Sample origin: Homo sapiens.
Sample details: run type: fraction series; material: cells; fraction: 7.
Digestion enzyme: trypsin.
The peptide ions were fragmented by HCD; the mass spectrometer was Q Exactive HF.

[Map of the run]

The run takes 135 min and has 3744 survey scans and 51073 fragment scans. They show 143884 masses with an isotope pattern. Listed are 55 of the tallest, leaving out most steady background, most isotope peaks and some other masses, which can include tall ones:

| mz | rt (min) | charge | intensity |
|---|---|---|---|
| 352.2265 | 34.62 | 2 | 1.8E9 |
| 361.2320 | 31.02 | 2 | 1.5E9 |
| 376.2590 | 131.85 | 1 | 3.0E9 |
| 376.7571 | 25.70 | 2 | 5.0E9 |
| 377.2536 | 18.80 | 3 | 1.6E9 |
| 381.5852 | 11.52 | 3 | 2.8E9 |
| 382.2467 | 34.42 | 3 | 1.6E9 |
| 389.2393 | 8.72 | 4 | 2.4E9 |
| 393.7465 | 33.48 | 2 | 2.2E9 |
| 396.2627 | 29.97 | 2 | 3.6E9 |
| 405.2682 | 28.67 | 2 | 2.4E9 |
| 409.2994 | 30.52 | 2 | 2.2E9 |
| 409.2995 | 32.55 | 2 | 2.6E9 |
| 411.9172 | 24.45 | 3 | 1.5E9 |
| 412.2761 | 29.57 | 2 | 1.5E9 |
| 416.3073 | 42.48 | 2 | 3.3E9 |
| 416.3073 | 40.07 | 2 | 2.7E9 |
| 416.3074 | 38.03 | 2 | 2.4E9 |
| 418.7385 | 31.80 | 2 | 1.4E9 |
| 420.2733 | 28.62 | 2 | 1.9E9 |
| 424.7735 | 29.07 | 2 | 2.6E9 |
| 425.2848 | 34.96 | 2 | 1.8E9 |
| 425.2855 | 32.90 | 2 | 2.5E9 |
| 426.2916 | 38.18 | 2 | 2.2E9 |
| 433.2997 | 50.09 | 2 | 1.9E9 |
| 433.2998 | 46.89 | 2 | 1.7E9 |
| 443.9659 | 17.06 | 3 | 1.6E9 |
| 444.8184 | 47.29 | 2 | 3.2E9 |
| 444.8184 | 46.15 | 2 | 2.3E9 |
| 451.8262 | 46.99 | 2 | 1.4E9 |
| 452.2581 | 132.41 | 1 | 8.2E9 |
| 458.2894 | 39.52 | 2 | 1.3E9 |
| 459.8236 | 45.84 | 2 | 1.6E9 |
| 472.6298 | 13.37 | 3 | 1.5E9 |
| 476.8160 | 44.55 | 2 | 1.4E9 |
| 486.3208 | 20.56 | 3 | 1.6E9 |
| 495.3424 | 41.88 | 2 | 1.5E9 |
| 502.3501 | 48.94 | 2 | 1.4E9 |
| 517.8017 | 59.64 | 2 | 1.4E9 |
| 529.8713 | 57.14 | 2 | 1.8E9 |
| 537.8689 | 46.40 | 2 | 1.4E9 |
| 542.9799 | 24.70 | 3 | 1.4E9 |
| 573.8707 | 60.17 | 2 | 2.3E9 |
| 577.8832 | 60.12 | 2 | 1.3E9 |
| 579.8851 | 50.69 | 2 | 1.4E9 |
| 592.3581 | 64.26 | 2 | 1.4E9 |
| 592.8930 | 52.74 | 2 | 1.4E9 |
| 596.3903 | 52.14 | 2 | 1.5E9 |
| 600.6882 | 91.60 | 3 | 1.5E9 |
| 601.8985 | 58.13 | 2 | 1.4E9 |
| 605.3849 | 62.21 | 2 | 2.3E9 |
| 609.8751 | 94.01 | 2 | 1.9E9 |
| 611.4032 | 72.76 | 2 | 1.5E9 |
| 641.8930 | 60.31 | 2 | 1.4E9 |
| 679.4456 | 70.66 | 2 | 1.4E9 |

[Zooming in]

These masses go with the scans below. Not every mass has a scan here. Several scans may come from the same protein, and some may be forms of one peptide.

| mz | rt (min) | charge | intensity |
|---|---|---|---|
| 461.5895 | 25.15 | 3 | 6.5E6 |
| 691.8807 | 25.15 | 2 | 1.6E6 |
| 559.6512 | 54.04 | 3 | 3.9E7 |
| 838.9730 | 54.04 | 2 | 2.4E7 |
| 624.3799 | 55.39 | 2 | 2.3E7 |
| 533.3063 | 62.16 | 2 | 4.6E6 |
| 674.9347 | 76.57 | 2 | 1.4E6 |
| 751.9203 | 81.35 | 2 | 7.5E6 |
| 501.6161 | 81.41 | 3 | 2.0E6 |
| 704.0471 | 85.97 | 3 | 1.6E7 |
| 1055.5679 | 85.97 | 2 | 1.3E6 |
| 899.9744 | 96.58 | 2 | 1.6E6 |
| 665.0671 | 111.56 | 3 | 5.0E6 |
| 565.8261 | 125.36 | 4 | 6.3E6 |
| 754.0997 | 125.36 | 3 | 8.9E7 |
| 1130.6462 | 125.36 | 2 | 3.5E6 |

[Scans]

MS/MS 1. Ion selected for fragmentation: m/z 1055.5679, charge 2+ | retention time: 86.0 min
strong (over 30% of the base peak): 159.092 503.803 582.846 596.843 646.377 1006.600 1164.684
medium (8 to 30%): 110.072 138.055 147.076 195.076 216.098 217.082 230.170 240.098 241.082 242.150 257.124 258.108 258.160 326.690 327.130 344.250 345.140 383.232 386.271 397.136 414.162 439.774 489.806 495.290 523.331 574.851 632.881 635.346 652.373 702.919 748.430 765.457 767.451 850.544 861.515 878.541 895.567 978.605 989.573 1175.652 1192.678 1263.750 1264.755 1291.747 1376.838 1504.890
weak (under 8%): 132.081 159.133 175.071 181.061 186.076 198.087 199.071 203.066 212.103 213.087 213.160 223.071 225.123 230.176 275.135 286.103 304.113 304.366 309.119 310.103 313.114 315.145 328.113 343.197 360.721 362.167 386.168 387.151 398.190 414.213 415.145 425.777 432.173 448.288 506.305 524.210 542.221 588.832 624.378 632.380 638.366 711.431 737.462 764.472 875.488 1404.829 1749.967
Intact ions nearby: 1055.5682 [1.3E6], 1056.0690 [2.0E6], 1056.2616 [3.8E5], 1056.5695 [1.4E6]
Matches:
  [TMT6plex]-RHEILQWVLQTDSQQ (confidence 0.99)
Protein: Leucine-rich repeat-containing protein 59 (LRRC59, Q96AG4)
Ion assignments: 596.843 [b(7) 2+], 1006.600 [b(6)], 646.377 [b(8) 2+], 159.092 [imm(W)], 1164.684 [a(7)], 258.108 [y(2)-NH3], 257.124 [y(2)-H2O], 1264.755 [a(8) 13C], 635.346 [b(3)-NH3], 652.373 [b(3)], 147.076 [y(1)], 386.271 [b(1)], 1263.750 [a(8)], 878.541 [b(5)], 1192.678 [b(7)], 989.573 [b(6)-NH3], 748.430 [b(4)-NH3], 1376.838 [a(9)], 978.605 [a(6)], 230.170 [intact tag], 850.544 [a(5)], 345.140 [y(3)-NH3], 861.515 [b(5)-NH3], 523.331 [b(2)], 1291.747 [b(8)], 702.919 [b(9) 2+], 110.072 [imm(H)], 765.457 [b(4)], 1175.652 [b(7)-NH3], 624.378 [a(3)], 1404.829 [b(9)], 506.305 [b(2)-NH3], 362.167 [y(3)], 432.173 [internal-QTDS], 737.462 [a(4)], 286.103 [internal-TDS-H2O], 343.197 [internal-LQT], 275.135 [y(2)], 304.113 [internal-TDS], 414.213 [internal-QWV]

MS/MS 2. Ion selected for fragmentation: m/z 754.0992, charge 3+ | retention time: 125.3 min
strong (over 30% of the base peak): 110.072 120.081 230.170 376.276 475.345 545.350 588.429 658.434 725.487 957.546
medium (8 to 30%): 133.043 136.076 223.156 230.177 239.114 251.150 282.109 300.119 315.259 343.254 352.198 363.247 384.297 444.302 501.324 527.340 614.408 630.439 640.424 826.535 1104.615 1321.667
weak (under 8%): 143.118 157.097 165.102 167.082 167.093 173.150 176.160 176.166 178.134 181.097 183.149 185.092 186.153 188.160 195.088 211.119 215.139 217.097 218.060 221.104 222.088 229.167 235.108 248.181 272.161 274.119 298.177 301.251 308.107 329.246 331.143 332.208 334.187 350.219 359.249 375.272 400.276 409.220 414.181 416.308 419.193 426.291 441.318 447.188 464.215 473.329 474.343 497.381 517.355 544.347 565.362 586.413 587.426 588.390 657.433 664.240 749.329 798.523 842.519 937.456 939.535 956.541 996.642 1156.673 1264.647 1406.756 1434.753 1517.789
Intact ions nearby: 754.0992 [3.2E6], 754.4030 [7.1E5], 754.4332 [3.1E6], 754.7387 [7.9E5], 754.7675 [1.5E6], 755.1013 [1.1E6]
Matches:
  [TMT6plex]-LTTLPSDFC[Carbamidomethyl]GLTHLVK[TMT6plex] (confidence 0.99)
Protein: Leucine-rich repeat-containing protein 59 (LRRC59, Q96AG4)
Ion assignments: 475.345 [y(2)], 658.434 [b(4)], 376.276 [y(1)], 110.072 [imm(H)], 230.170 [intact tag], 588.429 [y(3)], 545.350 [b(3)], 957.546 [b(7)], 120.081 [imm(F)], 725.487 [y(4)], 300.119 [internal-PSD], 343.254 [b(1)], 640.424 [b(4)-H2O], 826.535 [y(5)], 444.302 [b(2)], 630.439 [a(4)], 527.340 [b(3)-H2O], 239.114 [internal-TH], 251.150 [internal-HL], 282.109 [internal-PSD-H2O], 223.156 [internal-HL-CO], 315.259 [a(1)], 133.043 [imm(C(cam))], 352.198 [internal-LTH], 1104.615 [b(8)], 363.247 [y(4) 2+], 1321.667 [b(10)], 842.519 [b(6)], 517.355 [a(3)], 218.060 [internal-C[Carbamidomethyl]G], 185.092 [internal-PS], 211.119 [internal-TH-CO], 996.642 [y(7)], 447.188 [internal-PSDF], 331.143 [internal-C[Carbamidomethyl]GL], 1264.647 [b(9)], 157.097 [internal-PS-CO], 1434.753 [b(11)], 221.104 [internal-TH-H2O], 167.082 [internal-PS-H2O], 308.107 [internal-FC[Carbamidomethyl]], 1517.789 [b(12)-H2O], 1156.673 [y(8)], 272.161 [internal-GLT], 939.535 [b(7)-H2O], 664.240 [internal-PSDFC[Carbamidomethyl]G], 334.187 [internal-LTH-H2O], 215.139 [internal-TL], 350.219 [internal-HLV], 409.220 [internal-GLTH], 298.177 [internal-LPS], 1406.756 [a(11)], 416.308 [a(2)], 359.249 [y(1)-NH3], 426.291 [b(2)-H2O]

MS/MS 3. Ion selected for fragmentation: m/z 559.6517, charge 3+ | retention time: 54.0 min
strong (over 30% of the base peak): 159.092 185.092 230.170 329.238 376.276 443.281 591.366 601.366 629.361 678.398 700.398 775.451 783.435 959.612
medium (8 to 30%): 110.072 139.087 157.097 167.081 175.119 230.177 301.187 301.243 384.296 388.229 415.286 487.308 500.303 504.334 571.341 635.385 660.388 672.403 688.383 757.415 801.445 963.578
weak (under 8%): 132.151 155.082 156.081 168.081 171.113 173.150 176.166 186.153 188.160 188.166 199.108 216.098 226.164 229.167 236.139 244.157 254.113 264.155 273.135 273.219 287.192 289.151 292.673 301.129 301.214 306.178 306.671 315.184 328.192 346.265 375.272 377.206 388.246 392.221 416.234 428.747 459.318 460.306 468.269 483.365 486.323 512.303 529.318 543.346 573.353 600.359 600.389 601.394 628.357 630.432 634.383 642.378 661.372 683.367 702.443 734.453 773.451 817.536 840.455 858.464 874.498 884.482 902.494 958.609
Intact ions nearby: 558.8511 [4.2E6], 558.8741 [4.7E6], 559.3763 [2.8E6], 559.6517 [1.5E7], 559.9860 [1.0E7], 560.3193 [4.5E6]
Matches:
  [TMT6plex]-VNWATTPSSQK[TMT6plex] (confidence 0.99)
Protein: Cytotoxic granule associated RNA binding protein TIA1 (TIA1, P31483) (or a close relative)
Ion assignments: 443.281 [b(2)], 230.170 [intact tag], 629.361 [b(3)], 678.398 [y(4)], 376.276 [y(1)], 591.366 [y(3)], 775.451 [y(5)], 700.398 [b(4)], 601.366 [a(3)], 783.435 [b(5)-H2O], 329.238 [b(1)], 185.092 [internal-PS], 159.092 [imm(W)], 157.097 [internal-PS-CO], 504.334 [y(2)], 801.445 [b(5)], 487.308 [y(2)-NH3], 301.243 [a(1)], 672.403 [a(4)], 167.081 [internal-PS-H2O], 415.286 [a(2)], 388.229 [y(5) 2+], 660.388 [y(4)-H2O], 874.498 [a(6)], 773.451 [a(5)], 884.482 [b(6)-H2O], 301.129 [internal-NW], 902.494 [b(6)], 199.108 [internal-TP], 486.323 [y(2)-H2O], 244.157 [y(2)-NH3 2+], 216.098 [internal-SQ], 683.367 [b(4)-NH3], 573.353 [y(3)-H2O], 273.135 [internal-NW-CO], 171.113 [internal-TP-CO], 661.372 [y(4)-NH3]

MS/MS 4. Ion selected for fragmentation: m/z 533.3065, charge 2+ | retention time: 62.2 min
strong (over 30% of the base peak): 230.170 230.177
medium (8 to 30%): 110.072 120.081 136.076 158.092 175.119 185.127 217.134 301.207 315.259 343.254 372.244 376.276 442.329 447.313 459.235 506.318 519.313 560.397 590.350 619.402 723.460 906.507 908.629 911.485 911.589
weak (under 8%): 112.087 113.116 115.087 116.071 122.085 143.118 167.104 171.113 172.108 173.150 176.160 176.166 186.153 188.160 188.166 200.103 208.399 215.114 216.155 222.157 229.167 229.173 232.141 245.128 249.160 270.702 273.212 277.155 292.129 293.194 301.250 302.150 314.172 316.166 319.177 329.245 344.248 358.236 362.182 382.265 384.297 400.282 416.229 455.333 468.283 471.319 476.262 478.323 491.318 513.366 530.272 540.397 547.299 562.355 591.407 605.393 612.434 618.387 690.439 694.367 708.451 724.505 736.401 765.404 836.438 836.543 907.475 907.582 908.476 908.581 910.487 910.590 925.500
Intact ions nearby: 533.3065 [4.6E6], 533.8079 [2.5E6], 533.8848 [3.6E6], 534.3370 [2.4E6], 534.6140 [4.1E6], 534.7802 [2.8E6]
Matches:
  [TMT6plex]-AAFAPFGR (confidence 0.99)
Protein: Cytotoxic granule associated RNA binding protein TIA1 (TIA1, P31483)
Ion assignments: 230.170 [intact tag], 590.350 [b(4)], 519.313 [b(3)], 120.081 [imm(F)], 175.119 [y(1)], 459.235 [y(4)-NH3], 372.244 [b(2)], 301.207 [b(1)], 158.092 [y(1)-NH3], 273.212 [a(1)], 476.262 [y(4)], 112.087 [imm(R-NH3)], 765.404 [y(7)], 491.318 [a(3)], 562.355 [a(4)], 362.182 [y(3)-NH3], 547.299 [y(5)], 215.114 [y(2)-NH3], 530.272 [y(5)-NH3], 344.248 [a(2)], 694.367 [y(6)], 232.141 [y(2)]

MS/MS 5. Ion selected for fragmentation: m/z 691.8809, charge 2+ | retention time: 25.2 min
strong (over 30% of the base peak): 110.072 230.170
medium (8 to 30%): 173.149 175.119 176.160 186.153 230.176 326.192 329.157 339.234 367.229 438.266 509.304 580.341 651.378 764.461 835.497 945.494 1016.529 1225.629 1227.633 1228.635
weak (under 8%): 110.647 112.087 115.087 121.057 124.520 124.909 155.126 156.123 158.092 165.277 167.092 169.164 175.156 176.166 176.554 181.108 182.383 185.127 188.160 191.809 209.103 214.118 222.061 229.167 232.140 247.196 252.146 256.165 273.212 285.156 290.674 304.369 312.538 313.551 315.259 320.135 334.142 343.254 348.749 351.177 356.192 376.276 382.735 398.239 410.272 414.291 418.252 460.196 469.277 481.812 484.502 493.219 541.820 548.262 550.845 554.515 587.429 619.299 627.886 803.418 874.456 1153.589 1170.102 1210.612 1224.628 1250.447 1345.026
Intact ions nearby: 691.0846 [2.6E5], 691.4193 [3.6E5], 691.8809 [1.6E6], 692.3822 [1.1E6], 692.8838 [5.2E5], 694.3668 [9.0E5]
Matches:
  [TMT6plex]-HAAAALAAMNGR (confidence 0.99)
Protein: Cytotoxic granule associated RNA binding protein TIA1 (TIA1, P31483)
Ion assignments: 230.170 [intact tag], 110.072 [imm(H)], 1016.529 [y(11)], 651.378 [b(5)], 175.119 [y(1)], 580.341 [b(4)], 367.229 [b(1)], 339.234 [a(1)], 945.494 [y(10)], 509.304 [b(3)], 438.266 [b(2)], 764.461 [b(6)], 329.157 [y(3)-NH3], 835.497 [b(7)], 418.252 [b(7) 2+], 382.735 [b(6) 2+], 232.140 [y(2)], 158.092 [y(1)-NH3], 285.156 [internal-AAAA], 874.456 [y(9)], 112.087 [imm(R-NH3)], 548.262 [y(5)], 619.299 [y(6)], 214.118 [internal-AAA], 803.418 [y(8)], 460.196 [y(4)-NH3], 410.272 [a(2)], 256.165 [internal-AAL]

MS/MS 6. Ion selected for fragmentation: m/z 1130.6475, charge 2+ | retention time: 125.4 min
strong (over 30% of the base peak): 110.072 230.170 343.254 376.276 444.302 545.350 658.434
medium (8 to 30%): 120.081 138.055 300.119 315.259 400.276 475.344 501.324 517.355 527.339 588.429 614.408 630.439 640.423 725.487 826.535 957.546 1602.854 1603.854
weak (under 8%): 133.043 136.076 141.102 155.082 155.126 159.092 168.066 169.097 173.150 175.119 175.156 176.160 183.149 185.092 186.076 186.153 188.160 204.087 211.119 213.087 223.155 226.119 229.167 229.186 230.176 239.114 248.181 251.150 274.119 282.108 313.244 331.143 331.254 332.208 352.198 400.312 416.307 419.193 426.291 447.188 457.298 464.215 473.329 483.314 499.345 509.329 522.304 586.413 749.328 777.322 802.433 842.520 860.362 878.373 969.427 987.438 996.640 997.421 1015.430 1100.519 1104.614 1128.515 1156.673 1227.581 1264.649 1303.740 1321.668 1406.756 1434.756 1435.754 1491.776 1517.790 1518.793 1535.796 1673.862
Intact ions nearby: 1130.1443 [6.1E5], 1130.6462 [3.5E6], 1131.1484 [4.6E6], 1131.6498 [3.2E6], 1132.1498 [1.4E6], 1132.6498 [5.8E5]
The same neutral mass as scan 2, in a different charge state and at about the same time. Recurring here: that scan's b(11), y(1), y(2), y(3), y(4), y(5), y(7) and y(8).
Matches:
  [TMT6plex]-LTTLPSDFC[Carbamidomethyl]GLTHLVK[TMT6plex] (confidence 0.99)
Protein: Leucine-rich repeat-containing protein 59 (LRRC59, Q96AG4)
Ion assignments: 230.170 [intact tag], 545.350 [b(3)], 376.276 [y(1)], 658.434 [b(4)], 343.254 [b(1)], 110.072 [imm(H)], 444.302 [b(2)], 475.344 [y(2)], 527.339 [b(3)-H2O], 315.259 [a(1)], 630.439 [a(4)], 725.487 [y(4)], 588.429 [y(3)], 517.355 [a(3)], 957.546 [b(7)], 640.423 [b(4)-H2O], 826.535 [y(5)], 300.119 [internal-PSD], 120.081 [imm(F)], 1603.854 [y(12) 13C], 1602.854 [y(12)], 1303.740 [y(9)], 426.291 [b(2)-H2O], 416.307 [a(2)], 1104.614 [b(8)], 996.640 [y(7)], 239.114 [internal-TH], 1321.668 [b(10)], 1535.796 [b(12)], 223.155 [internal-HL-CO], 1435.754 [b(11) 13C], 251.150 [internal-HL], 352.198 [internal-LTH], 1434.756 [b(11)], 842.520 [b(6)], 447.188 [internal-PSDF], 282.108 [internal-PSD-H2O], 331.143 [internal-C[Carbamidomethyl]GL], 185.092 [internal-PS], 1518.793 [b(12)-H2O 13C], 1517.790 [b(12)-H2O], 211.119 [internal-TH-CO], 1156.673 [y(8)], 1406.756 [a(11)], 133.043 [imm(C(cam))], 1264.649 [b(9)]

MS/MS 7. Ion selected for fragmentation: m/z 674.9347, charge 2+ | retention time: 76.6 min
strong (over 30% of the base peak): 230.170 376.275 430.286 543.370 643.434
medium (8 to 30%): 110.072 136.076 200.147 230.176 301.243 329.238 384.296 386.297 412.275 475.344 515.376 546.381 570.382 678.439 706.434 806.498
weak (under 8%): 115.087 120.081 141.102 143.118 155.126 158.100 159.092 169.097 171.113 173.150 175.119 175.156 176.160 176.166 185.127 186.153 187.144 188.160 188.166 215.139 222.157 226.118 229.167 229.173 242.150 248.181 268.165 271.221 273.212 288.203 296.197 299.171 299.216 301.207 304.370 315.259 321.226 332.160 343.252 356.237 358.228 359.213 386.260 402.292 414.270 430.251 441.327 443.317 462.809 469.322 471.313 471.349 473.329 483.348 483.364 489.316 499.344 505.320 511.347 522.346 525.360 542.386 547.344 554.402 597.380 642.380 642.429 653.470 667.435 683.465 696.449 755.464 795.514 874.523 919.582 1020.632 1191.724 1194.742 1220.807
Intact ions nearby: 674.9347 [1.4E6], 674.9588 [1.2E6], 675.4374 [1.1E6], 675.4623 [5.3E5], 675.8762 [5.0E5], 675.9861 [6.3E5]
Matches:
  [TMT6plex]-VTLYPAVK[TMT6plex] (confidence 0.99)
Protein: Unhealthy ribosome biogenesis protein 2 homolog (URB2, Q14146)
Ion assignments: 230.170 [intact tag], 643.434 [y(4)], 376.275 [y(1)], 430.286 [b(2)], 543.370 [b(3)], 329.238 [b(1)], 301.243 [a(1)], 706.434 [b(4)], 475.344 [y(2)], 806.498 [y(5)], 678.439 [a(4)], 136.076 [imm(Y)], 515.376 [a(3)], 412.275 [b(2)-H2O], 546.381 [y(3)], 525.360 [b(3)-H2O], 169.097 [internal-PA], 874.523 [b(6)], 1020.632 [y(7)], 215.139 [internal-TL], 268.165 [internal-PAV], 919.582 [y(6)], 187.144 [internal-TL-CO], 402.292 [a(2)], 141.102 [internal-PA-CO], 332.160 [internal-YPA], 171.113 [internal-AV], 143.118 [internal-AV-CO]

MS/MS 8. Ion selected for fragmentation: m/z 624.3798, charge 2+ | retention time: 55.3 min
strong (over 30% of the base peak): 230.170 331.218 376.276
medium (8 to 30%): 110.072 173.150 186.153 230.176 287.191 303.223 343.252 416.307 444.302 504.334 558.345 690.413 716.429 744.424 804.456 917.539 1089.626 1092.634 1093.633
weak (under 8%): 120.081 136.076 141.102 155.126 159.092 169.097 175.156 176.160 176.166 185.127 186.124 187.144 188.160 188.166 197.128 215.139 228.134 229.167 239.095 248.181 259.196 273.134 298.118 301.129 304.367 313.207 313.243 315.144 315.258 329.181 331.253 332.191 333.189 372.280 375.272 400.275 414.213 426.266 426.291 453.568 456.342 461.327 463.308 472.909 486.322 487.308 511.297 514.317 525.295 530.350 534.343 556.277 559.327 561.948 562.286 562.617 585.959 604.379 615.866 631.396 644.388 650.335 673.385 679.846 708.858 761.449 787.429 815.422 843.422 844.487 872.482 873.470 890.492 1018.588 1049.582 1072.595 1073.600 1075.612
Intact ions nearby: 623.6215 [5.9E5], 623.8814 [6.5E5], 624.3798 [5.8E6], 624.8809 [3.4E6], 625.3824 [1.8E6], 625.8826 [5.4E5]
Matches: no peptide assigned

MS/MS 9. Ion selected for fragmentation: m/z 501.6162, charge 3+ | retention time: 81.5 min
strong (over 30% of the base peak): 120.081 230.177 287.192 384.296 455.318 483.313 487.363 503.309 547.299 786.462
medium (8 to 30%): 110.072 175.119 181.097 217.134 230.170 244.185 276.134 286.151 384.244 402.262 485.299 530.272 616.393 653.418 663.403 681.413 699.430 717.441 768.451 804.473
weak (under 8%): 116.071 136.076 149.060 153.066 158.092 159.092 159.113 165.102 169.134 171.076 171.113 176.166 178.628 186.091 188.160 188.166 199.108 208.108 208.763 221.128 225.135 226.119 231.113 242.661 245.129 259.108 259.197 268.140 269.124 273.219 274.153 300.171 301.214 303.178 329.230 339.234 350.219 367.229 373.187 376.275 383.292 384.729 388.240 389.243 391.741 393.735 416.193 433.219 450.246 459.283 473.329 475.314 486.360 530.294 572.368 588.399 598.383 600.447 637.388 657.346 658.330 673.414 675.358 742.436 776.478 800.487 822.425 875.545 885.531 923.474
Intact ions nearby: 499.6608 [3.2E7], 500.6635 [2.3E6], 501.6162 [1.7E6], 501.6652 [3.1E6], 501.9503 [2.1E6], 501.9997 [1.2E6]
Matches:
  [TMT6plex]-GPVPTFQPFQR (confidence 0.99)
Protein: Negative elongation factor E (NELFE, P18615)
Ion assignments: 120.081 [imm(F)], 483.313 [b(3)], 455.318 [a(3)], 547.299 [y(4)], 287.192 [b(1)], 230.170 [intact tag], 175.119 [y(1)], 663.403 [b(5)-H2O], 681.413 [b(5)], 384.244 [b(2)], 286.151 [y(2)-NH3], 653.418 [a(5)], 530.272 [y(4)-NH3], 450.246 [y(3)], 658.330 [y(5)-NH3], 373.187 [internal-FQP], 822.425 [y(6)], 303.178 [y(2)], 675.358 [y(5)], 158.092 [y(1)-NH3], 433.219 [y(3)-NH3], 259.197 [a(1)], 923.474 [y(7)], 274.153 [y(4) 2+]

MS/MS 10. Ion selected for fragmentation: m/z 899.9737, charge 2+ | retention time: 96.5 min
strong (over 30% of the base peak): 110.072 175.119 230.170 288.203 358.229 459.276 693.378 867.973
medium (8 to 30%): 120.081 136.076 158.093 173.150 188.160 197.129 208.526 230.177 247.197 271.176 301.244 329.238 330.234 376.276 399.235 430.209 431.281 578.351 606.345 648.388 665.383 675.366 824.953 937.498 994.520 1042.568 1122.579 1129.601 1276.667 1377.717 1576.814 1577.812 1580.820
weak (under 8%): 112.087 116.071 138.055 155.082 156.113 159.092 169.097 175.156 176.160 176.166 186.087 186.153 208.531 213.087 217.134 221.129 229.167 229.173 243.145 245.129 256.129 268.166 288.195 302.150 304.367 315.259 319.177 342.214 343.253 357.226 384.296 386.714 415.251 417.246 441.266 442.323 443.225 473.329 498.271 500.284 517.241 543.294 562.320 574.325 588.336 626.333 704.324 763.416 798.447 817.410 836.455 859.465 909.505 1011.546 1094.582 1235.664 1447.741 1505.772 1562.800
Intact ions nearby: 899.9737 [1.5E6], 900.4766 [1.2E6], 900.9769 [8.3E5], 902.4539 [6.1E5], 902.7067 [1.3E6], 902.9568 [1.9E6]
Matches:
  [TMT6plex]-QTFSPFGQIM[Oxidation]EIR (confidence 0.99)
Protein: Cytotoxic granule associated RNA binding protein TIA1 (TIA1, P31483) (or a close relative)
Ion assignments: 230.170 [intact tag], 358.229 [b(1)], 693.378 [b(4)], 175.119 [y(1)], 867.973 [parent-CH4SO 2+], 288.203 [y(2)], 459.276 [b(2)], 1042.568 [y(9)-CH4SO], 330.234 [a(1)], 606.345 [b(3)], 1377.717 [y(12)-CH4SO], 1122.579 [b(8)], 1129.601 [y(10)-CH4SO], 120.081 [imm(F)], 1276.667 [y(11)-CH4SO], 430.209 [internal-PFGQ], 399.235 [y(3)-H2O], 578.351 [a(3)], 937.498 [b(6)], 675.366 [b(4)-H2O], 158.093 [y(1)-NH3], 665.383 [a(4)], 271.176 [y(2)-NH3], 431.281 [a(2)], 994.520 [b(7)], 1094.582 [a(8)], 302.150 [internal-PFG], 909.505 [a(6)], 417.246 [y(3)], 500.284 [y(4)-CH4SO], 1447.741 [b(11)-CH4SO], 798.447 [y(7)-CH4SO], 441.266 [b(2)-H2O], 588.336 [b(3)-H2O], 543.294 [internal-PFGQI], 1235.664 [b(9)], 112.087 [imm(R-NH3)]

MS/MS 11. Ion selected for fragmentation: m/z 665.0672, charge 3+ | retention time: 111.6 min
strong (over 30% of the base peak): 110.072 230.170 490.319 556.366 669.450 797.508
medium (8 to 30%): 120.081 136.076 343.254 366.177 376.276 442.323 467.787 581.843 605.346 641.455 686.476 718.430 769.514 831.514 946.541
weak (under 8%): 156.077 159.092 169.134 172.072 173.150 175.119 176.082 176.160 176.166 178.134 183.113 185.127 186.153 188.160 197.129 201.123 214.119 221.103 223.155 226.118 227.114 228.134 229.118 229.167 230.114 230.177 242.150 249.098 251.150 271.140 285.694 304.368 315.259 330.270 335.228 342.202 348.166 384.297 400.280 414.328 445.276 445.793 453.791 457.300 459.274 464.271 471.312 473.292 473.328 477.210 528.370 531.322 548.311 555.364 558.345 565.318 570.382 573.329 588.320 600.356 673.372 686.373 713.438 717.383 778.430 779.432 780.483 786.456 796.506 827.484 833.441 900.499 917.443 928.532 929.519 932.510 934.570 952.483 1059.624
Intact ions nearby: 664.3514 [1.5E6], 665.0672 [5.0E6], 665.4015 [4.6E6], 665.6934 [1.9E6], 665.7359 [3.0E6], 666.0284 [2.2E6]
Matches:
  [TMT6plex]-LVNLQHLDLLN[Deamidated]NK[TMT6plex] (confidence 0.99)
Protein: Leucine-rich repeat-containing protein 59 (LRRC59, Q96AG4)
Ion assignments: 110.072 [imm(H)], 556.366 [b(3)], 797.508 [b(5)], 230.170 [intact tag], 669.450 [b(4)], 490.319 [y(2)], 376.276 [y(1)], 605.346 [y(3)], 343.254 [b(1)], 442.323 [b(2)], 581.843 [b(8) 2+], 718.430 [y(4)], 641.455 [a(4)], 946.541 [y(6)], 769.514 [a(5)], 831.514 [y(5)], 467.787 [b(6) 2+], 366.177 [internal-HLD], 251.150 [internal-HL], 315.259 [a(1)], 223.155 [internal-HL-CO], 573.329 [b(8)-NH3 2+], 1059.624 [y(7)], 473.292 [y(2)-NH3], 459.274 [b(6)-NH3 2+], 229.118 [internal-LD], 528.370 [a(3)], 780.483 [b(5)-NH3], 214.119 [internal-VN], 414.328 [a(2)], 588.320 [y(3)-NH3], 342.202 [internal-LDL], 201.123 [internal-LD-CO], 228.134 [internal-NL], 934.570 [b(6)], 928.532 [y(6)-H2O], 242.150 [internal-LQ], 929.519 [y(6)-NH3]

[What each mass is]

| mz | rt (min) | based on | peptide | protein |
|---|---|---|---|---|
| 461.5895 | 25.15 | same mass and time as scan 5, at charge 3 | [TMT6plex]-HAAAALAAMNGR | TIA1 |
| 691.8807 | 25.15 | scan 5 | [TMT6plex]-HAAAALAAMNGR | TIA1 |
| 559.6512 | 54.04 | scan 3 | [TMT6plex]-VNWATTPSSQK[TMT6plex] | TIA1 (or a close relative) |
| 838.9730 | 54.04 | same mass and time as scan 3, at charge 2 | [TMT6plex]-VNWATTPSSQK[TMT6plex] | TIA1 (or a close relative) |
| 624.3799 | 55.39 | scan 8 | not assigned | - |
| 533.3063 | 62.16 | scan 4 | [TMT6plex]-AAFAPFGR | TIA1 |
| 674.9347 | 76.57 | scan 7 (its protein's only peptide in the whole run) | [TMT6plex]-VTLYPAVK[TMT6plex] | URB2 (rests on one peptide) |
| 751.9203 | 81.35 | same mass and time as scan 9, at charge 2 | [TMT6plex]-GPVPTFQPFQR | NELFE |
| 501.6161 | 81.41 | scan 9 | [TMT6plex]-GPVPTFQPFQR | NELFE |
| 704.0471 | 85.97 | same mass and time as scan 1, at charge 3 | [TMT6plex]-RHEILQWVLQTDSQQ | LRRC59 |
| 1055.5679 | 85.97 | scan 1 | [TMT6plex]-RHEILQWVLQTDSQQ | LRRC59 |
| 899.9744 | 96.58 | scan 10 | [TMT6plex]-QTFSPFGQIM[Oxidation]EIR | TIA1 (or a close relative) |
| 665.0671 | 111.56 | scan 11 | [TMT6plex]-LVNLQHLDLLN[Deamidated]NK[TMT6plex] | LRRC59 |
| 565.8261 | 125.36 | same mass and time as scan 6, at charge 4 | [TMT6plex]-LTTLPSDFC[Carbamidomethyl]GLTHLVK[TMT6plex] | LRRC59 |
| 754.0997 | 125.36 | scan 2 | [TMT6plex]-LTTLPSDFC[Carbamidomethyl]GLTHLVK[TMT6plex] | LRRC59 |
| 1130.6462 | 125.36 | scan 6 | [TMT6plex]-LTTLPSDFC[Carbamidomethyl]GLTHLVK[TMT6plex] | LRRC59 |

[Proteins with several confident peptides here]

- Scans 1, 2, 6 and 11: 3 peptides of Leucine-rich repeat-containing protein 59 (LRRC59, Q96AG4). These scans cover residues 51-66, 84-96 and 293-307 of its 307 residues.
- Scans 3, 4, 5 and 10: 4 peptides of Cytotoxic granule associated RNA binding protein TIA1 (TIA1, P31483). These scans cover residues 58-69, 78-88, 124-131 and 232-244 of its 386 residues. 2 of the peptides could also come from a close relative.